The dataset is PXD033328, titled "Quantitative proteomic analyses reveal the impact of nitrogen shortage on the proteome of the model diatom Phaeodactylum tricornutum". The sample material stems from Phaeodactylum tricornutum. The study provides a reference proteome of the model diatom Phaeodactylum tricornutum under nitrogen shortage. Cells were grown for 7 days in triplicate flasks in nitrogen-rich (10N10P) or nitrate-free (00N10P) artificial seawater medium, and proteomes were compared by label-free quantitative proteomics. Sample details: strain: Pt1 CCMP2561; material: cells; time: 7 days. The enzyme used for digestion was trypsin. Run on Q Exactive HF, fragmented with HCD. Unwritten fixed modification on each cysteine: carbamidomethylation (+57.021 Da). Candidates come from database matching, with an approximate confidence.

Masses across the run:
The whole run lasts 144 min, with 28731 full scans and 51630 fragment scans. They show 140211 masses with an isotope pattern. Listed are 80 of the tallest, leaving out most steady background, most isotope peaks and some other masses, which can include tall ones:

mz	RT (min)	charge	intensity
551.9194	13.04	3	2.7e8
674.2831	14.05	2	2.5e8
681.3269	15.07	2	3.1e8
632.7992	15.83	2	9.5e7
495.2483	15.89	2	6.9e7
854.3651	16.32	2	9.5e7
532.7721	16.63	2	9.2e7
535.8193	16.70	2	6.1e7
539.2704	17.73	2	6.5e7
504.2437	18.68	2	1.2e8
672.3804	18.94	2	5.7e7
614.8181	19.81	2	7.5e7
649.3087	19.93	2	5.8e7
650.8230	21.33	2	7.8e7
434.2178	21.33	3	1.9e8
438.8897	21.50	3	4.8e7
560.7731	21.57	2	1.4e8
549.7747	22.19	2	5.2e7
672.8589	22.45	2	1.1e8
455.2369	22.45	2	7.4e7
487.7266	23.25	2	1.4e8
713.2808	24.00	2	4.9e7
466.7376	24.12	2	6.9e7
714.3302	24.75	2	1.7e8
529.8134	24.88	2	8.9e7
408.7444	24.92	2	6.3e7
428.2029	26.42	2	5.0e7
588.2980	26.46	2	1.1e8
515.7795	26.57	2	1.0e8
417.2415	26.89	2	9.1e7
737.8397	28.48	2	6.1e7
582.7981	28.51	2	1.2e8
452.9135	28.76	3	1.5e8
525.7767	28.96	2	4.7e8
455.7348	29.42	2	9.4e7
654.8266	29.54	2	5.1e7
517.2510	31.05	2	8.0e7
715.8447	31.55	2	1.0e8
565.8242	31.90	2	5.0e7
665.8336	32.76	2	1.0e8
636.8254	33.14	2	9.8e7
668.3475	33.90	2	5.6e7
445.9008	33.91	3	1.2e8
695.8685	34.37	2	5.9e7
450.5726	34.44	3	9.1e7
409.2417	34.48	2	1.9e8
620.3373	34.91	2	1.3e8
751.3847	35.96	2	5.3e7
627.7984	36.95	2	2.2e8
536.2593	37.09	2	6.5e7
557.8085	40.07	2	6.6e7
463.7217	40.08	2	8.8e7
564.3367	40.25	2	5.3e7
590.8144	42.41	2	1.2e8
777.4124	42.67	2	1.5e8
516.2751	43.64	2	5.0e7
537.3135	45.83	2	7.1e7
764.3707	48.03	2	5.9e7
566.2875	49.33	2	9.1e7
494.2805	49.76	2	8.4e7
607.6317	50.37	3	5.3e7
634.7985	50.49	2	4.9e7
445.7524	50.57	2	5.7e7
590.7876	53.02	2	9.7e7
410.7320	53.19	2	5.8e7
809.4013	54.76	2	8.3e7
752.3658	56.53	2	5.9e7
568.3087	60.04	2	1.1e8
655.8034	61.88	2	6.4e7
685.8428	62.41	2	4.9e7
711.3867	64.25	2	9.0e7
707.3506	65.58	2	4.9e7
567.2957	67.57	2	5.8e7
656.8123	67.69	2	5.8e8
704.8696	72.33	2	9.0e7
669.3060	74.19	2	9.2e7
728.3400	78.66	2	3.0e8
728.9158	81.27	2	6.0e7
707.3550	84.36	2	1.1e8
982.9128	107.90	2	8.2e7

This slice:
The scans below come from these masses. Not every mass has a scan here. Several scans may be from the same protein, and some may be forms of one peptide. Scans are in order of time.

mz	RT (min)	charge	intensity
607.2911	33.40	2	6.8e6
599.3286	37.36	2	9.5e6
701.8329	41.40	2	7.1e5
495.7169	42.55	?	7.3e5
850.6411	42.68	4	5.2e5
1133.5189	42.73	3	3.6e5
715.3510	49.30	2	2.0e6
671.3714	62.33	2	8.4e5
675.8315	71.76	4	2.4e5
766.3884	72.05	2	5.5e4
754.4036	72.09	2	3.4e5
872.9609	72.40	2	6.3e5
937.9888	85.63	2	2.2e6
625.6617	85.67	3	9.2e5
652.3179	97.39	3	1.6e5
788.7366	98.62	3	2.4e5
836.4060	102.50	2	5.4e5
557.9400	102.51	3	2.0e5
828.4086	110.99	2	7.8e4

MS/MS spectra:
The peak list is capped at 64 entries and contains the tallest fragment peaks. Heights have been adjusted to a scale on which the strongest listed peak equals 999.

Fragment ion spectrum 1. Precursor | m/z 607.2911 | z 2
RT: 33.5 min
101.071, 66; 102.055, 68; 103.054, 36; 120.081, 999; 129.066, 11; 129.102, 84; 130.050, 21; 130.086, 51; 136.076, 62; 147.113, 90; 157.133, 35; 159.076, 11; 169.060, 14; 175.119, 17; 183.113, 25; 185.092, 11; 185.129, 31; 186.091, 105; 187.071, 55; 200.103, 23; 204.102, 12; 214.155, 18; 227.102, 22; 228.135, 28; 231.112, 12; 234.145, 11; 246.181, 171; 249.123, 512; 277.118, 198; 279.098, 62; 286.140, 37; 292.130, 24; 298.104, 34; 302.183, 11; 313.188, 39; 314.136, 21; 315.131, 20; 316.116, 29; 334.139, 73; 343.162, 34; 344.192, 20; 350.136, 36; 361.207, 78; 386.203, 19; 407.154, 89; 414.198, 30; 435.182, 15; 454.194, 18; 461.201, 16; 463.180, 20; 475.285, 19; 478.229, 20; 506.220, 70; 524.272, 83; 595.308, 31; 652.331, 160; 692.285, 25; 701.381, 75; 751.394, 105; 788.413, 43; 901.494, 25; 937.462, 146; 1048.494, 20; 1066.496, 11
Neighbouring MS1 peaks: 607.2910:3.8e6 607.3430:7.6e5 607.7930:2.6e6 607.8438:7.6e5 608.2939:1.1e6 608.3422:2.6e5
Call: FEGEVGAYDVK (99%)
From: PsbP C-terminal domain-containing protein (PHATRDRAFT_48359, B7G6V4)
Identified fragments: internal GA-CO (101.07) | imm(E) (102.06) | imm(F) (120.08) | internal GA (129.07) | y(1)-H2O (129.10) | y(1)-NH3 (130.09) | imm(Y) (136.08) | y(1) (147.11) | internal EG-CO (159.08) | internal EG-H2O (169.06) | internal EG (187.07) | internal VGA (228.14) | y(2) (246.18) | a(2) (249.12) | b(2) (277.12) | internal YD (279.10) | internal GEV (286.14) | internal GAY (292.13) | internal EGE-H2O (298.10) | internal EGE (316.12) | b(3) (334.14) | internal GEVG (343.16) | internal AYD (350.14) | y(3) (361.21) | internal GAYD (407.15) | b(4) (463.18) | y(4) (524.27) | y(5) (595.31) | y(6) (652.33) | y(7) (751.39) | y(9) (937.46) | y(10)-H2O (1048.49) | y(10) (1066.50)
Looks chimeric with: LAQLSPELQSK/2 at m/z 607.34, with b(2) (185.13) | y(2) (234.15) | b(3) (313.19) | y(4) (475.29) | y(6) (701.38) | y(7) (788.41) | y(8) (901.49)

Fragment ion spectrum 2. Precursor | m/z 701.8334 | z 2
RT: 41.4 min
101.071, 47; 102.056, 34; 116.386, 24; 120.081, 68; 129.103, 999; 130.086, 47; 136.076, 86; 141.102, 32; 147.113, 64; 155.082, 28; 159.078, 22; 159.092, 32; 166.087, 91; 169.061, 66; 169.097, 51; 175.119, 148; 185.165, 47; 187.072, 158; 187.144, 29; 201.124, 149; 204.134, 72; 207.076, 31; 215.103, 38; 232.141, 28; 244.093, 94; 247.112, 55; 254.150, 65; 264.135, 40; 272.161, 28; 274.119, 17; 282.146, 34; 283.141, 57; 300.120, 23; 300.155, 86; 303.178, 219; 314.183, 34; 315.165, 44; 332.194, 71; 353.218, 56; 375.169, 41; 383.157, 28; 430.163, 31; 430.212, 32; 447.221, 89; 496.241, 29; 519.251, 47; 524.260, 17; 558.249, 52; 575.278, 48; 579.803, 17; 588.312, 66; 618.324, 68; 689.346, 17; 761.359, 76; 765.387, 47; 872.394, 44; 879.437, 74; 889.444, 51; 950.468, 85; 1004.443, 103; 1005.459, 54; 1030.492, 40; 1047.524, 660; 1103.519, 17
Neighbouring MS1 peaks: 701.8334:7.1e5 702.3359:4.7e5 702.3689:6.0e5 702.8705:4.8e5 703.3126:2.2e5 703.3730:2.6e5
Call: EGLVDQWQDQGK (99%)
From: UTP-monosaccharide-1-phosphate uridylyltransferase (PHATRDRAFT_23639, B7GCG1)
Identified fragments: imm(Q) (101.07) | a(1) (102.06) | y(1)-H2O (129.10) | y(1)-NH3 (130.09) | y(1) (147.11) | a(2) (159.08) | imm(W) (159.09) | b(2)-H2O (169.06) | b(2) (187.07) | y(2) (204.13) | a(3) (272.16) | b(3)-H2O (282.15) | b(3) (300.16) | y(3)-H2O (314.18) | y(3)-NH3 (315.17) | y(3) (332.19) | y(4) (447.22) | b(5)-H2O (496.24) | y(5)-NH3 (558.25) | y(5) (575.28) | y(6) (761.36) | y(7)-NH3 (872.39) | y(8) (1004.44) | y(9) (1103.52)
Looks chimeric with: DIKPANFVTDAGR/2 at m/z 702.37, with y(1) (175.12) | y(2) (232.14) | y(3) (303.18) | y(5) (519.25) | y(6) (618.32) | y(7) (765.39) | y(8) (879.44) | y(9) (950.47) | y(10) (1047.52)

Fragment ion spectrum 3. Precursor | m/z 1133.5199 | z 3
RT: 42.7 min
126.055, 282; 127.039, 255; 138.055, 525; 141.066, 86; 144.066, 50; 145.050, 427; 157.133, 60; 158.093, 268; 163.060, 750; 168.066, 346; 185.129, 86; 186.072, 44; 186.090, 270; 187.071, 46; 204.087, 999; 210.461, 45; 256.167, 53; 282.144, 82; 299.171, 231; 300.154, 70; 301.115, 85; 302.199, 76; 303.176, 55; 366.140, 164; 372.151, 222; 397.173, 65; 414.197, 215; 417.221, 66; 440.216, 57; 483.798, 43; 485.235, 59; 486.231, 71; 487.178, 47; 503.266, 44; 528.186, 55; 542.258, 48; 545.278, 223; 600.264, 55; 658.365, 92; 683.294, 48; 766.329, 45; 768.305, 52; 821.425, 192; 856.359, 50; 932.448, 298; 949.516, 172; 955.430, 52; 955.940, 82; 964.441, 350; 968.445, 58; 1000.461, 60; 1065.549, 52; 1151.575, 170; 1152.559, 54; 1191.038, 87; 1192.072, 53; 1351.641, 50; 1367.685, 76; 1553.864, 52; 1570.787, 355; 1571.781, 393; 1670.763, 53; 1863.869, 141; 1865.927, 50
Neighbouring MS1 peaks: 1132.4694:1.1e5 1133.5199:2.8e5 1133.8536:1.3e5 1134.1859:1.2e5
Call: NALDAGQDAVEAGSTAPGTM[Oxidation]SSAESDKYIQNQR (90%)
From: UTP-monosaccharide-1-phosphate uridylyltransferase (PHATRDRAFT_23639, B7GCG1)
Identified fragments: a(2) (158.09) | b(2) (186.09) | b(3)-NH3 (282.14) | b(3) (299.17) | internal ALD (300.15) | internal GQD (301.12) | y(2) (303.18) | internal DAGQ (372.15) | b(4)-NH3 (397.17) | b(4) (414.20) | y(3) (417.22) | b(5) (485.24) | b(6) (542.26) | y(4) (545.28) | y(5) (658.37) | b(8)-NH3 (768.31) | y(6) (821.43) | y(17)-CH4SO^2 (932.45) | y(7) (949.52) | b(10) (955.43) | y(17)-NH3^2 (955.94) | y(17)^2 (964.44) | y(9) (1151.58) | y(11) (1351.64) | y(17)-CH4SO (1863.87)

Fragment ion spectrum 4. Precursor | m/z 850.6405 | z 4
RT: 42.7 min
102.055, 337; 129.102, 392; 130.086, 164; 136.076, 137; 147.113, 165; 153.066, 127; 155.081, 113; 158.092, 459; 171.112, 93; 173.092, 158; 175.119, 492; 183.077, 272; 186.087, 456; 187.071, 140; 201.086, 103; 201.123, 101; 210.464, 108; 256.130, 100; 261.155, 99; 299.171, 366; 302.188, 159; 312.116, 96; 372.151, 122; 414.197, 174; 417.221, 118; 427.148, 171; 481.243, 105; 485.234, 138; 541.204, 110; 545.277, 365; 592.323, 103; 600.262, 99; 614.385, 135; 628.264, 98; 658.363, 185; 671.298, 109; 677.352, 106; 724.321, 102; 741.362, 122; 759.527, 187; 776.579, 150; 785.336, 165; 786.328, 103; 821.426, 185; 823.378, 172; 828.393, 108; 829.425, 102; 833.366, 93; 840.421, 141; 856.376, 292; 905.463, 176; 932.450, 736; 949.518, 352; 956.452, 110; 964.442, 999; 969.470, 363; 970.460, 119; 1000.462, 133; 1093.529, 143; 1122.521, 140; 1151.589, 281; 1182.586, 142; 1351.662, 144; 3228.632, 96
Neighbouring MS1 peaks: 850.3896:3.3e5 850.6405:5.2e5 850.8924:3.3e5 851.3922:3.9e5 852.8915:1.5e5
Call: NALDAGQDAVEAGSTAPGTM[Oxidation]SSAESDKYIQNQR as its M+1 isotope (98%)
From: UTP-monosaccharide-1-phosphate uridylyltransferase (PHATRDRAFT_23639, B7GCG1)
Identified fragments: imm(E) (102.06) | imm(Y) (136.08) | internal PG (155.08) | a(2) (158.09) | internal AV (171.11) | internal TA (173.09) | y(1) (175.12) | internal EA-H2O (183.08) | b(2) (186.09) | internal DA (187.07) | internal EA (201.09) | internal PGT (256.13) | b(3) (299.17) | internal DAGQ (372.15) | b(4) (414.20) | y(3) (417.22) | b(5) (485.23) | y(4) (545.28) | y(5) (658.36) | b(8) (785.34) | y(6) (821.43) | b(9) (856.38) | y(7) (949.52) | y(17)^2 (964.44) | y(21)^2 (1122.52) | y(9) (1151.59) | y(11) (1351.66)

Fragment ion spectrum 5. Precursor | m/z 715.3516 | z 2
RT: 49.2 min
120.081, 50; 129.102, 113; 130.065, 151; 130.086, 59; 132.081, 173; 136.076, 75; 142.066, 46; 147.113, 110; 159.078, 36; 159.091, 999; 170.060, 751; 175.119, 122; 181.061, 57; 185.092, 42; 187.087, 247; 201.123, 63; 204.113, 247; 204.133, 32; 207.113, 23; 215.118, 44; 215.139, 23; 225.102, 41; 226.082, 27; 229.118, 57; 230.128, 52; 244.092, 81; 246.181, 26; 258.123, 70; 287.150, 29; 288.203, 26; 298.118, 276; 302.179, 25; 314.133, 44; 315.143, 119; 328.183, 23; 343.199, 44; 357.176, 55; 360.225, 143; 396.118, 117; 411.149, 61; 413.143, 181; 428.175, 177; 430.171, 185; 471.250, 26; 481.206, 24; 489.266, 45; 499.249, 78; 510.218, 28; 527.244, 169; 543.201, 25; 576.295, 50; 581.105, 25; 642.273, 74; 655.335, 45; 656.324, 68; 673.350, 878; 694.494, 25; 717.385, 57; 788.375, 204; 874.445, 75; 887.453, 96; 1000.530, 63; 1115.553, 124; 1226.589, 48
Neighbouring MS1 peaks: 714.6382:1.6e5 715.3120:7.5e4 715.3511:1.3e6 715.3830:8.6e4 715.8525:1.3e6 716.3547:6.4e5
Call: WQDLVDPSENVK (99%)
From: PsbP C-terminal domain-containing protein (PHATRDRAFT_48359, B7G6V4)
Identified fragments: y(1)-H2O (129.10) | y(1)-NH3 (130.09) | y(1) (147.11) | imm(W) (159.09) | internal PS (185.09) | internal DL-CO (201.12) | internal DL (229.12) | internal QD (244.09) | y(2) (246.18) | a(2) (287.15) | b(2)-NH3 (298.12) | internal PSE (314.13) | b(2) (315.14) | y(3)-NH3 (343.20) | internal QDL (357.18) | y(3) (360.23) | b(3)-NH3 (413.14) | internal PSEN (428.18) | b(3) (430.17) | y(4)-H2O (471.25) | y(4) (489.27) | internal PSENV (527.24) | y(5) (576.30) | y(6)-H2O (655.34) | y(6)-NH3 (656.32) | y(6) (673.35) | y(7) (788.38) | y(8) (887.45) | y(9) (1000.53) | y(10) (1115.55) | y(11)-NH3 (1226.59)

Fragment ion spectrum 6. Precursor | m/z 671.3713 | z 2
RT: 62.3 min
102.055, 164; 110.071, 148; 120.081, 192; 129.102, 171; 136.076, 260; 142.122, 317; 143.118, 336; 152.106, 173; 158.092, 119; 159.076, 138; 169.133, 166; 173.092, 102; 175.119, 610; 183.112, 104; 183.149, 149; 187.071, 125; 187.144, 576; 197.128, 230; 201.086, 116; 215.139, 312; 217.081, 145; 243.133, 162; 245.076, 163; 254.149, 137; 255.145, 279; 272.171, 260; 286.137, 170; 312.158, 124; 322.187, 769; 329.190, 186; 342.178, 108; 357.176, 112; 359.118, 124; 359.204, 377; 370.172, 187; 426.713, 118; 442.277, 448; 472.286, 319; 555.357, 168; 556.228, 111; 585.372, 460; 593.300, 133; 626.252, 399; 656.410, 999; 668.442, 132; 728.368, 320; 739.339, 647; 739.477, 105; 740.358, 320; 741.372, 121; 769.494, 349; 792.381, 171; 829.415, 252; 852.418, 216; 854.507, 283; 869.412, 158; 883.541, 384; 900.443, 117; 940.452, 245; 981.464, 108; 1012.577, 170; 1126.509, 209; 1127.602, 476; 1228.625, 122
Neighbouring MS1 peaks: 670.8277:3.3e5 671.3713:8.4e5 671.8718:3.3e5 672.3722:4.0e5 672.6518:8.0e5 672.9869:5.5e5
Call: LTDENLALLSPR (99%)
From: UTP-monosaccharide-1-phosphate uridylyltransferase (PHATRDRAFT_23639, B7GCG1)
Identified fragments: imm(E) (102.06) | y(1)-NH3 (158.09) | y(1) (175.12) | a(2) (187.14) | b(2)-H2O (197.13) | b(2) (215.14) | internal TD (217.08) | internal DE (245.08) | y(2)-NH3 (255.15) | y(2) (272.17) | b(3)-H2O (312.16) | y(3)-NH3 (342.18) | internal ENL (357.18) | internal DEN (359.12) | y(3) (359.20) | y(8)^2 (442.28) | y(4) (472.29) | b(5)-NH3 (556.23) | y(5) (585.37) | y(6) (656.41) | y(7) (769.49) | y(8) (883.54) | y(9) (1012.58) | y(10) (1127.60)

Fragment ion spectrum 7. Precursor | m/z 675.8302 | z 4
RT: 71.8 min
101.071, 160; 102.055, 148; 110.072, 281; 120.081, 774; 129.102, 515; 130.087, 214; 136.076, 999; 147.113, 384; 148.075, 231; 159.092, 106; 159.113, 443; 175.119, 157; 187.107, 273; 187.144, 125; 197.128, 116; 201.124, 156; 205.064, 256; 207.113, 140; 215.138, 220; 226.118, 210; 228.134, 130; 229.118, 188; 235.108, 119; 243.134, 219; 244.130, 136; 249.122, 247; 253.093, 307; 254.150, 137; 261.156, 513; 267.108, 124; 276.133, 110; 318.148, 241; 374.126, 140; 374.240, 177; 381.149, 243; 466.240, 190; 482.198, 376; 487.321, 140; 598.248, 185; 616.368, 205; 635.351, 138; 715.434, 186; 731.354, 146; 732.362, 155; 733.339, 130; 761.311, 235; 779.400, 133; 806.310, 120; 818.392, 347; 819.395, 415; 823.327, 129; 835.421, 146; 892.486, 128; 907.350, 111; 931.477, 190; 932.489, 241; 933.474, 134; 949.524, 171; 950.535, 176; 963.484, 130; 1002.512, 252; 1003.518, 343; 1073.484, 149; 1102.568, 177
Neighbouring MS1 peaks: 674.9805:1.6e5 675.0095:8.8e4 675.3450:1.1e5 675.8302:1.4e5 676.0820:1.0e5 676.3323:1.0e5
Call: HETTEYLLDEPGHFVIDASGNVQK as its M+1 isotope (75%)
From: UTP-monosaccharide-1-phosphate uridylyltransferase (PHATRDRAFT_23639, B7GCG1), if the peptide is right
Identified fragments: imm(Q) (101.07) | imm(E) (102.06) | imm(H) (110.07) | imm(F) (120.08) | y(1)-H2O (129.10) | y(1)-NH3 (130.09) | imm(Y) (136.08) | y(1) (147.11) | b(4)^2 (235.11) | b(2) (267.11) | y(3) (374.24) | y(9)^2 (466.24) | b(5) (598.25) | b(6) (761.31) | y(8) (818.39) | y(8) M+1 (819.40) | y(9) (931.48) | y(9) M+1 (932.49)

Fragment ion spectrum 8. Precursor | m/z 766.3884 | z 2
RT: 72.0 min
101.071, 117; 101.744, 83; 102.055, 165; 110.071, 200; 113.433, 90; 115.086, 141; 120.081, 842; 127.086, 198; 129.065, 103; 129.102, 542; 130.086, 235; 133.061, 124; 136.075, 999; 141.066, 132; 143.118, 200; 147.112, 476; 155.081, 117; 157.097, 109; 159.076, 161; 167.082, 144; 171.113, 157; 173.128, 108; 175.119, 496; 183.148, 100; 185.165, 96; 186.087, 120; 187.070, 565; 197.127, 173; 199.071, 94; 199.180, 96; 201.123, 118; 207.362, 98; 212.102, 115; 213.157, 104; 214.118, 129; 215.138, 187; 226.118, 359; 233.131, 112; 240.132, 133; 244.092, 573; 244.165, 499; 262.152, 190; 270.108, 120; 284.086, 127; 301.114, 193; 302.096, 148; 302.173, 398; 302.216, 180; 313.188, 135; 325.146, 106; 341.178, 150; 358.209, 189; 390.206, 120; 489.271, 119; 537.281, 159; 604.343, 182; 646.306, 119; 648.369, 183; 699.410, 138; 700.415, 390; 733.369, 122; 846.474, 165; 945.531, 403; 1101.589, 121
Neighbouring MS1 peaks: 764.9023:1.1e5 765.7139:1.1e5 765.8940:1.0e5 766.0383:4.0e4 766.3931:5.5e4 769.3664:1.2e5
Call: GEDQ[Deamidated]GVVLEFVNPK (60%) or GEDQGVVLEFVNPK as its M+1 isotope (30%)
Either deamidation, or the instrument picked a heavier isotope.
From: UTP-monosaccharide-1-phosphate uridylyltransferase (PHATRDRAFT_23639, B7GCG1)
Identified fragments (first sequence): imm(E) (102.06) | imm(F) (120.08) | y(1)-H2O (129.10) | y(1)-NH3 (130.09) | y(1) (147.11) | a(2) (159.08) | b(2) (187.07) | y(2) (244.17) | b(3)-H2O (284.09) | b(3) (302.10) | y(3)-NH3 (341.18) | y(3) (358.21) | internal VLEF (489.27) | y(5) (604.34) | y(7) (846.47) | y(8) (945.53)

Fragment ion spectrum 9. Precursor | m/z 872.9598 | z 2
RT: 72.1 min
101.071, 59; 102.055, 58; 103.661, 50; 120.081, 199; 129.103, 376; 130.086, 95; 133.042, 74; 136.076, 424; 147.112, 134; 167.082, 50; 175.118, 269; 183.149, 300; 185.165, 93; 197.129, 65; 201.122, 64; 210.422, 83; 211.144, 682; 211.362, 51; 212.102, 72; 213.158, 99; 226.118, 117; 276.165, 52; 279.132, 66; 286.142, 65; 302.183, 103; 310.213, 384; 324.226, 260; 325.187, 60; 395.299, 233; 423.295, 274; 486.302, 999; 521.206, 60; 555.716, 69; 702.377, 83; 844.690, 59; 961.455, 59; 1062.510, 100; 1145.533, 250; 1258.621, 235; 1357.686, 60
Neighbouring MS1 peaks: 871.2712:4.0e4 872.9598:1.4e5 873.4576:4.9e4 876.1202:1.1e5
Call: IPLVIM[Oxidation]TSGDTDPLTR (99%)
From: UTP-monosaccharide-1-phosphate uridylyltransferase (PHATRDRAFT_23639, B7GCG1)
Identified fragments: y(1) (175.12) | a(2) (183.15) | internal LV-CO (185.17) | b(2) (211.14) | internal LV (213.16) | y(2) (276.17) | internal PLV (310.21) | b(3) (324.23) | a(4) (395.30) | b(4) (423.30) | y(4) (486.30) | y(6) (702.38) | y(9) (961.46) | y(10) (1062.51) | y(11)-CH4SO (1145.53) | y(12)-CH4SO (1258.62) | y(13)-CH4SO (1357.69)

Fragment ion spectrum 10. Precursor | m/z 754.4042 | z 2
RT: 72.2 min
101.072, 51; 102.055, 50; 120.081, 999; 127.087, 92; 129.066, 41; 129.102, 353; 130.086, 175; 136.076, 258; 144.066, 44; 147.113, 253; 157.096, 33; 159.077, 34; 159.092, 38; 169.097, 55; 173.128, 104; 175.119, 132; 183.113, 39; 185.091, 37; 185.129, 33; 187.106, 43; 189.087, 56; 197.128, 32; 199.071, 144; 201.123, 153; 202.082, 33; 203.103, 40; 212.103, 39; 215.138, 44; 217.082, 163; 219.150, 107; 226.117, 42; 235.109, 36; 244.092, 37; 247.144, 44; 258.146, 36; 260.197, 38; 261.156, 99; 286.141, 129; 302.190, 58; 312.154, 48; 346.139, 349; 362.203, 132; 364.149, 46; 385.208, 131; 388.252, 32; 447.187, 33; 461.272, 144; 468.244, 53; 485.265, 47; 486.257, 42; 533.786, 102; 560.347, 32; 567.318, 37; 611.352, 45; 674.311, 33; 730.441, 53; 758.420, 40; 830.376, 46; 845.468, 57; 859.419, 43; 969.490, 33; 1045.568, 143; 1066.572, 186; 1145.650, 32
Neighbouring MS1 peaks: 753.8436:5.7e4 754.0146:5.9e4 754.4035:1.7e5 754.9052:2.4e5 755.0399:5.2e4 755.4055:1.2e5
Call: DTFVTVDGLVVTNK (99%)
From: UTP-monosaccharide-1-phosphate uridylyltransferase (PHATRDRAFT_23639, B7GCG1)
Identified fragments: imm(F) (120.08) | y(1)-H2O (129.10) | y(1)-NH3 (130.09) | y(1) (147.11) | internal VT-CO (173.13) | internal VT-H2O (183.11) | a(2) (189.09) | b(2)-H2O (199.07) | internal VT (201.12) | b(2) (217.08) | internal FV-CO (219.15) | internal FV (247.14) | y(2) (261.16) | internal DGL (286.14) | b(3)-H2O (346.14) | y(3) (362.20) | b(3) (364.15) | internal VDGL (385.21) | y(4) (461.27) | y(5) (560.35) | y(7) (730.44) | y(8) (845.47)

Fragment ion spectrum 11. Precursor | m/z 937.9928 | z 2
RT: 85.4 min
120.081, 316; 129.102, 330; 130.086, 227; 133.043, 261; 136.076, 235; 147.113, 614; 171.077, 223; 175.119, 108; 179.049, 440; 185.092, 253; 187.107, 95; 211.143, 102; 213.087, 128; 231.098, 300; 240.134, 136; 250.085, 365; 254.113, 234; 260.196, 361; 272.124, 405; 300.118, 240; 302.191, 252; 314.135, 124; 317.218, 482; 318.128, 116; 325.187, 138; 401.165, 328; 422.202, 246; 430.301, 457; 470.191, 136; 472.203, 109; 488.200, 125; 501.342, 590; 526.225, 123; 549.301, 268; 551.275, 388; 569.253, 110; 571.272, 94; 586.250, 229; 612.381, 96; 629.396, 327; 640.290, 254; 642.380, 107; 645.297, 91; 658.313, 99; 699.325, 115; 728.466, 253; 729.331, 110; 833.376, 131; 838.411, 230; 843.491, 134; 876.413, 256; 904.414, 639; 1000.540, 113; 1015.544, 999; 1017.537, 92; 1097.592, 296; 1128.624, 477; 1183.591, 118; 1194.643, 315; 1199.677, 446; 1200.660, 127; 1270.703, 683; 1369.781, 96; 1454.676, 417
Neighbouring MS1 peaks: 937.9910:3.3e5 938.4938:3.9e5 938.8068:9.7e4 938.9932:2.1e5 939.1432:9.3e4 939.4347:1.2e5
Call: STTESVAALGDDVQALGLK (99%)
From: PsbP C-terminal domain-containing protein (PHATRDRAFT_48359, B7G6V4)
Identified fragments: y(1)-H2O (129.10) | y(1)-NH3 (130.09) | y(1) (147.11) | b(2)-H2O (171.08) | internal SV (187.11) | internal TE-H2O (213.09) | internal TE (231.10) | y(2) (260.20) | b(3)-H2O (272.12) | internal TES-H2O (300.12) | y(3) (317.22) | internal TES (318.13) | b(4)-H2O (401.17) | y(4) (430.30) | b(5)-H2O (488.20) | y(5) (501.34) | y(6)-NH3 (612.38) | y(6) (629.40) | b(7)-H2O (658.31) | y(7) (728.47) | b(8)-H2O (729.33) | y(8) (843.49) | y(10) (1015.54) | y(11) (1128.62) | y(12) (1199.68) | y(13) (1270.70) | y(14) (1369.78)

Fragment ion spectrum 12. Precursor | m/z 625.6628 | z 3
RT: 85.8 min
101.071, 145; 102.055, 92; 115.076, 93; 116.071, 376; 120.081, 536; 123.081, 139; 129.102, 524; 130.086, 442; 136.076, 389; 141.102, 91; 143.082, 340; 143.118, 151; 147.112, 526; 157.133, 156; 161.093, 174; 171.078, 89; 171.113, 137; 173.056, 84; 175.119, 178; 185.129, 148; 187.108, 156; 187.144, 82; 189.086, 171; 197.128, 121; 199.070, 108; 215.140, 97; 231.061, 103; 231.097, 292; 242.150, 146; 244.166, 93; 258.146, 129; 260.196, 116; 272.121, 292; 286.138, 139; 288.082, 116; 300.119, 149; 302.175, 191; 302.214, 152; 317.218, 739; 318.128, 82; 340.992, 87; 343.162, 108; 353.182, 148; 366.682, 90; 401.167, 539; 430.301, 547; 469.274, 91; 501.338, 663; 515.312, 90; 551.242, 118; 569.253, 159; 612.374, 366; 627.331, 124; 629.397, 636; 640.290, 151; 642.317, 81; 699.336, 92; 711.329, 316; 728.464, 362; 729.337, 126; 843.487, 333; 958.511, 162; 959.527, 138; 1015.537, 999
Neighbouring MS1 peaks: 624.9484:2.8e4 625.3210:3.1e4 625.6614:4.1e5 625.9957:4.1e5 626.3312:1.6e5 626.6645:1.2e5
Same neutral mass as scan 11, at another charge and at about the same time. Shared peaks include that scan's y(2), y(3), y(4), y(5), y(6), y(7), y(8) and y(10).
Call: STTESVAALGDDVQALGLK (99%)
From: PsbP C-terminal domain-containing protein (PHATRDRAFT_48359, B7G6V4)
Identified fragments: imm(Q) (101.07) | imm(E) (102.06) | y(1)-H2O (129.10) | y(1)-NH3 (130.09) | internal AA (143.08) | internal VA-CO (143.12) | y(1) (147.11) | internal AL-CO (157.13) | a(2) (161.09) | b(2)-H2O (171.08) | internal VA (171.11) | internal GD (173.06) | internal AL (185.13) | internal SV (187.11) | b(2) (189.09) | internal DD (231.06) | internal TE (231.10) | internal VAA (242.15) | internal SVA (258.15) | y(2) (260.20) | b(3)-H2O (272.12) | internal LGD (286.14) | internal GDD (288.08) | internal TES-H2O (300.12) | y(3) (317.22) | internal TES (318.13) | internal DVQ (343.16) | b(4)-H2O (401.17) | y(4) (430.30) | y(5) (501.34) | y(6)-NH3 (612.37) | y(6) (629.40) | y(7) (728.46) | b(8)-H2O (729.34) | y(8) (843.49) | y(9) (958.51) | y(10) (1015.54)

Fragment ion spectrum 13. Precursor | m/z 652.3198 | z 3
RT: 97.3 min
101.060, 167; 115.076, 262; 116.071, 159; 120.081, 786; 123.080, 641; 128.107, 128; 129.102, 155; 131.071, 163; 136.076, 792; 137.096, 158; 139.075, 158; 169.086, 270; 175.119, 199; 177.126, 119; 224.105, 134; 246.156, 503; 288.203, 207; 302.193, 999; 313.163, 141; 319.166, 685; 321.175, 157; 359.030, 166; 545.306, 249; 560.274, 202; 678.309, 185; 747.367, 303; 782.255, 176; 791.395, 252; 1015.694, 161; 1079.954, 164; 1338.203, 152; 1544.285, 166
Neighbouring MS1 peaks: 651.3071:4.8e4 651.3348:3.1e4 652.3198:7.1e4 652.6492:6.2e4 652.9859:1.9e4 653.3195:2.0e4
Call: no confident match

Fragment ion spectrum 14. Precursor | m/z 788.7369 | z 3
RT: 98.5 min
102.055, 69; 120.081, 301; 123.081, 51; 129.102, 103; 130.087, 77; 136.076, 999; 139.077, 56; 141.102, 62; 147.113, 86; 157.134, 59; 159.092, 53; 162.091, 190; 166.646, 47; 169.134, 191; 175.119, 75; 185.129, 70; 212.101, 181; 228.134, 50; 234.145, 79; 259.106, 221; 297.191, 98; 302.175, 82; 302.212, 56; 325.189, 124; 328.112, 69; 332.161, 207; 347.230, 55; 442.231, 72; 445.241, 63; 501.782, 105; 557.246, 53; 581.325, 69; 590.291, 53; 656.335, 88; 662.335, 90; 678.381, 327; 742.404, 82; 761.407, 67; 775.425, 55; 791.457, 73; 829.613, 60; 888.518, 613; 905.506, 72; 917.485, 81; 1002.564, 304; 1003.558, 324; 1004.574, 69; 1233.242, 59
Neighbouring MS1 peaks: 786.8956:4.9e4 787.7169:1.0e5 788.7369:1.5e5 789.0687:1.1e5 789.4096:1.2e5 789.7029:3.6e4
Call: LAEQLADLEESYPGGLPAYLSK (90%)
From: UTP-monosaccharide-1-phosphate uridylyltransferase (PHATRDRAFT_23639, B7GCG1)
Identified fragments: imm(E) (102.06) | y(1)-H2O (129.10) | y(1)-NH3 (130.09) | imm(Y) (136.08) | y(1) (147.11) | a(2) (157.13) | b(2) (185.13) | internal PGG (212.10) | internal GGL (228.13) | y(2) (234.15) | internal PGGL (325.19) | internal PAY (332.16) | y(3) (347.23) | b(4) (442.23) | internal LPAY (445.24) | y(10)^2 (501.78) | y(5) (581.33) | y(6) (678.38) | y(7) (791.46) | y(9) (905.51) | y(10) (1002.56) | y(10) M+1 (1003.56)

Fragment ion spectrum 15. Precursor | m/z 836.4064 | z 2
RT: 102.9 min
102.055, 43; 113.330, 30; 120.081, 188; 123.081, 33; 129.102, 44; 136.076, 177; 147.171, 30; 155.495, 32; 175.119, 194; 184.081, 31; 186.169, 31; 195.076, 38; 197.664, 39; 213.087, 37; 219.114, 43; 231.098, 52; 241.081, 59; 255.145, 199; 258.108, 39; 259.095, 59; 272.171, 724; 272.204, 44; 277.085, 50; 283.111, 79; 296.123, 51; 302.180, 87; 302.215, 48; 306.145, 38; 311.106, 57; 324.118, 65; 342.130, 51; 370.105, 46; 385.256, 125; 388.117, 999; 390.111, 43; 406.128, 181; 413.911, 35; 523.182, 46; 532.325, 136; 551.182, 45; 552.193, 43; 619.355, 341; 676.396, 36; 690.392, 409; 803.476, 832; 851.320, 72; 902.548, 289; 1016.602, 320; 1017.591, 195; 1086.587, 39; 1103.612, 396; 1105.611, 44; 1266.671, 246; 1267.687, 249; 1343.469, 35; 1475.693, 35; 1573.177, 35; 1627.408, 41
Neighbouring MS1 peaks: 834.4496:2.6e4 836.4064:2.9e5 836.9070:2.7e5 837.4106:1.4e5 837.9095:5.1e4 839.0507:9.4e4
Call: EEM[Oxidation]YSNVLASFIPR (99%)
From: PsbP C-terminal domain-containing protein (PHATRDRAFT_48359, B7G6V4)
Identified fragments: a(1) (102.06) | imm(F) (120.08) | imm(Y) (136.08) | y(1) (175.12) | a(2) (231.10) | b(2)-H2O (241.08) | y(2)-NH3 (255.15) | b(2) (259.10) | y(2) (272.17) | internal EM[Oxidation] (277.09) | internal M[Oxidation]Y-CO (283.11) | internal ASF (306.15) | internal M[Oxidation]Y (311.11) | b(3)-CH4SO (342.13) | y(3) (385.26) | b(3)-H2O (388.12) | b(3) (406.13) | y(4) (532.33) | b(4)-H2O (551.18) | y(5) (619.36) | y(6) (690.39) | y(7) (803.48) | b(7)-H2O (851.32) | y(8) (902.55) | y(10)-NH3 (1086.59) | y(10) (1103.61)

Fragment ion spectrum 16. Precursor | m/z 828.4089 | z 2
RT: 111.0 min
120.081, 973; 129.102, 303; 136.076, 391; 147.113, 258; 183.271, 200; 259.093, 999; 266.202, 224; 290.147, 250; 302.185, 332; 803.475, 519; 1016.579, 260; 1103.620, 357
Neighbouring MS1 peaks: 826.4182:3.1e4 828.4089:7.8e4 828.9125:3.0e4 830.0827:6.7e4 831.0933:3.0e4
Against scan 15, the neutral mass is about 15.99 Da lighter. Recurring here: scan 15's b(2), y(7) and y(10).
Call: EEMYSNVLASFIPR (90%)
From: PsbP C-terminal domain-containing protein (PHATRDRAFT_48359, B7G6V4)
Identified fragments: imm(F) (120.08) | imm(Y) (136.08) | b(2) (259.09) | y(7) (803.48) | y(9) (1016.58) | y(10) (1103.62)

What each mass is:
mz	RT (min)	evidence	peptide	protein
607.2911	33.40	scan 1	FEGEVGAYDVK	PsbP C-terminal domain-containing protein (B7G6V4)
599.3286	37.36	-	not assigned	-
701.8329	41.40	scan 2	EGLVDQWQDQGK	UTP-monosaccharide-1-phosphate uridylyltransferase (B7GCG1)
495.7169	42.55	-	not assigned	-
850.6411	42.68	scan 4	NALDAGQDAVEAGSTAPGTM[Oxidation]SSAESDKYIQNQR as its M+1 isotope	UTP-monosaccharide-1-phosphate uridylyltransferase (B7GCG1)
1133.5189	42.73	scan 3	NALDAGQDAVEAGSTAPGTM[Oxidation]SSAESDKYIQNQR	UTP-monosaccharide-1-phosphate uridylyltransferase (B7GCG1)
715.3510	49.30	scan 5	WQDLVDPSENVK	PsbP C-terminal domain-containing protein (B7G6V4)
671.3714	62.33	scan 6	LTDENLALLSPR	UTP-monosaccharide-1-phosphate uridylyltransferase (B7GCG1)
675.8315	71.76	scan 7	HETTEYLLDEPGHFVIDASGNVQK as its M+1 isotope (uncertain)	UTP-monosaccharide-1-phosphate uridylyltransferase (B7GCG1), if the peptide is right
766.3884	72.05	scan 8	GEDQ[Deamidated]GVVLEFVNPK (uncertain)	UTP-monosaccharide-1-phosphate uridylyltransferase (B7GCG1)
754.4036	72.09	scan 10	DTFVTVDGLVVTNK	UTP-monosaccharide-1-phosphate uridylyltransferase (B7GCG1)
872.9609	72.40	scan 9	IPLVIM[Oxidation]TSGDTDPLTR	UTP-monosaccharide-1-phosphate uridylyltransferase (B7GCG1)
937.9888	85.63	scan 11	STTESVAALGDDVQALGLK	PsbP C-terminal domain-containing protein (B7G6V4)
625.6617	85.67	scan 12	STTESVAALGDDVQALGLK	PsbP C-terminal domain-containing protein (B7G6V4)
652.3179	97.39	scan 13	not assigned	-
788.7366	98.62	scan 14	LAEQLADLEESYPGGLPAYLSK	UTP-monosaccharide-1-phosphate uridylyltransferase (B7GCG1)
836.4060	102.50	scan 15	EEM[Oxidation]YSNVLASFIPR	PsbP C-terminal domain-containing protein (B7G6V4)
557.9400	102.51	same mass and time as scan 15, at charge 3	EEM[Oxidation]YSNVLASFIPR	PsbP C-terminal domain-containing protein (B7G6V4)
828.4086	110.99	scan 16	EEMYSNVLASFIPR	PsbP C-terminal domain-containing protein (B7G6V4)

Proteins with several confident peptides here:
- Scans 1, 5, 11, 12, 15 and 16: 4 peptides of PsbP C-terminal domain-containing protein (PHATRDRAFT_48359, B7G6V4). These scans cover residues 93-115, 123-141 and 203-216 of its 218 residues.
- Scans 2, 3, 4, 6, 8, 9, 10 and 14: 7 peptides of UTP-monosaccharide-1-phosphate uridylyltransferase (PHATRDRAFT_23639, B7GCG1). These scans cover residues 82-93, 130-151, 264-279, 340-351, 464-477, 529-561 and 646-659 of its 712 residues. Scan 7 may belong here too.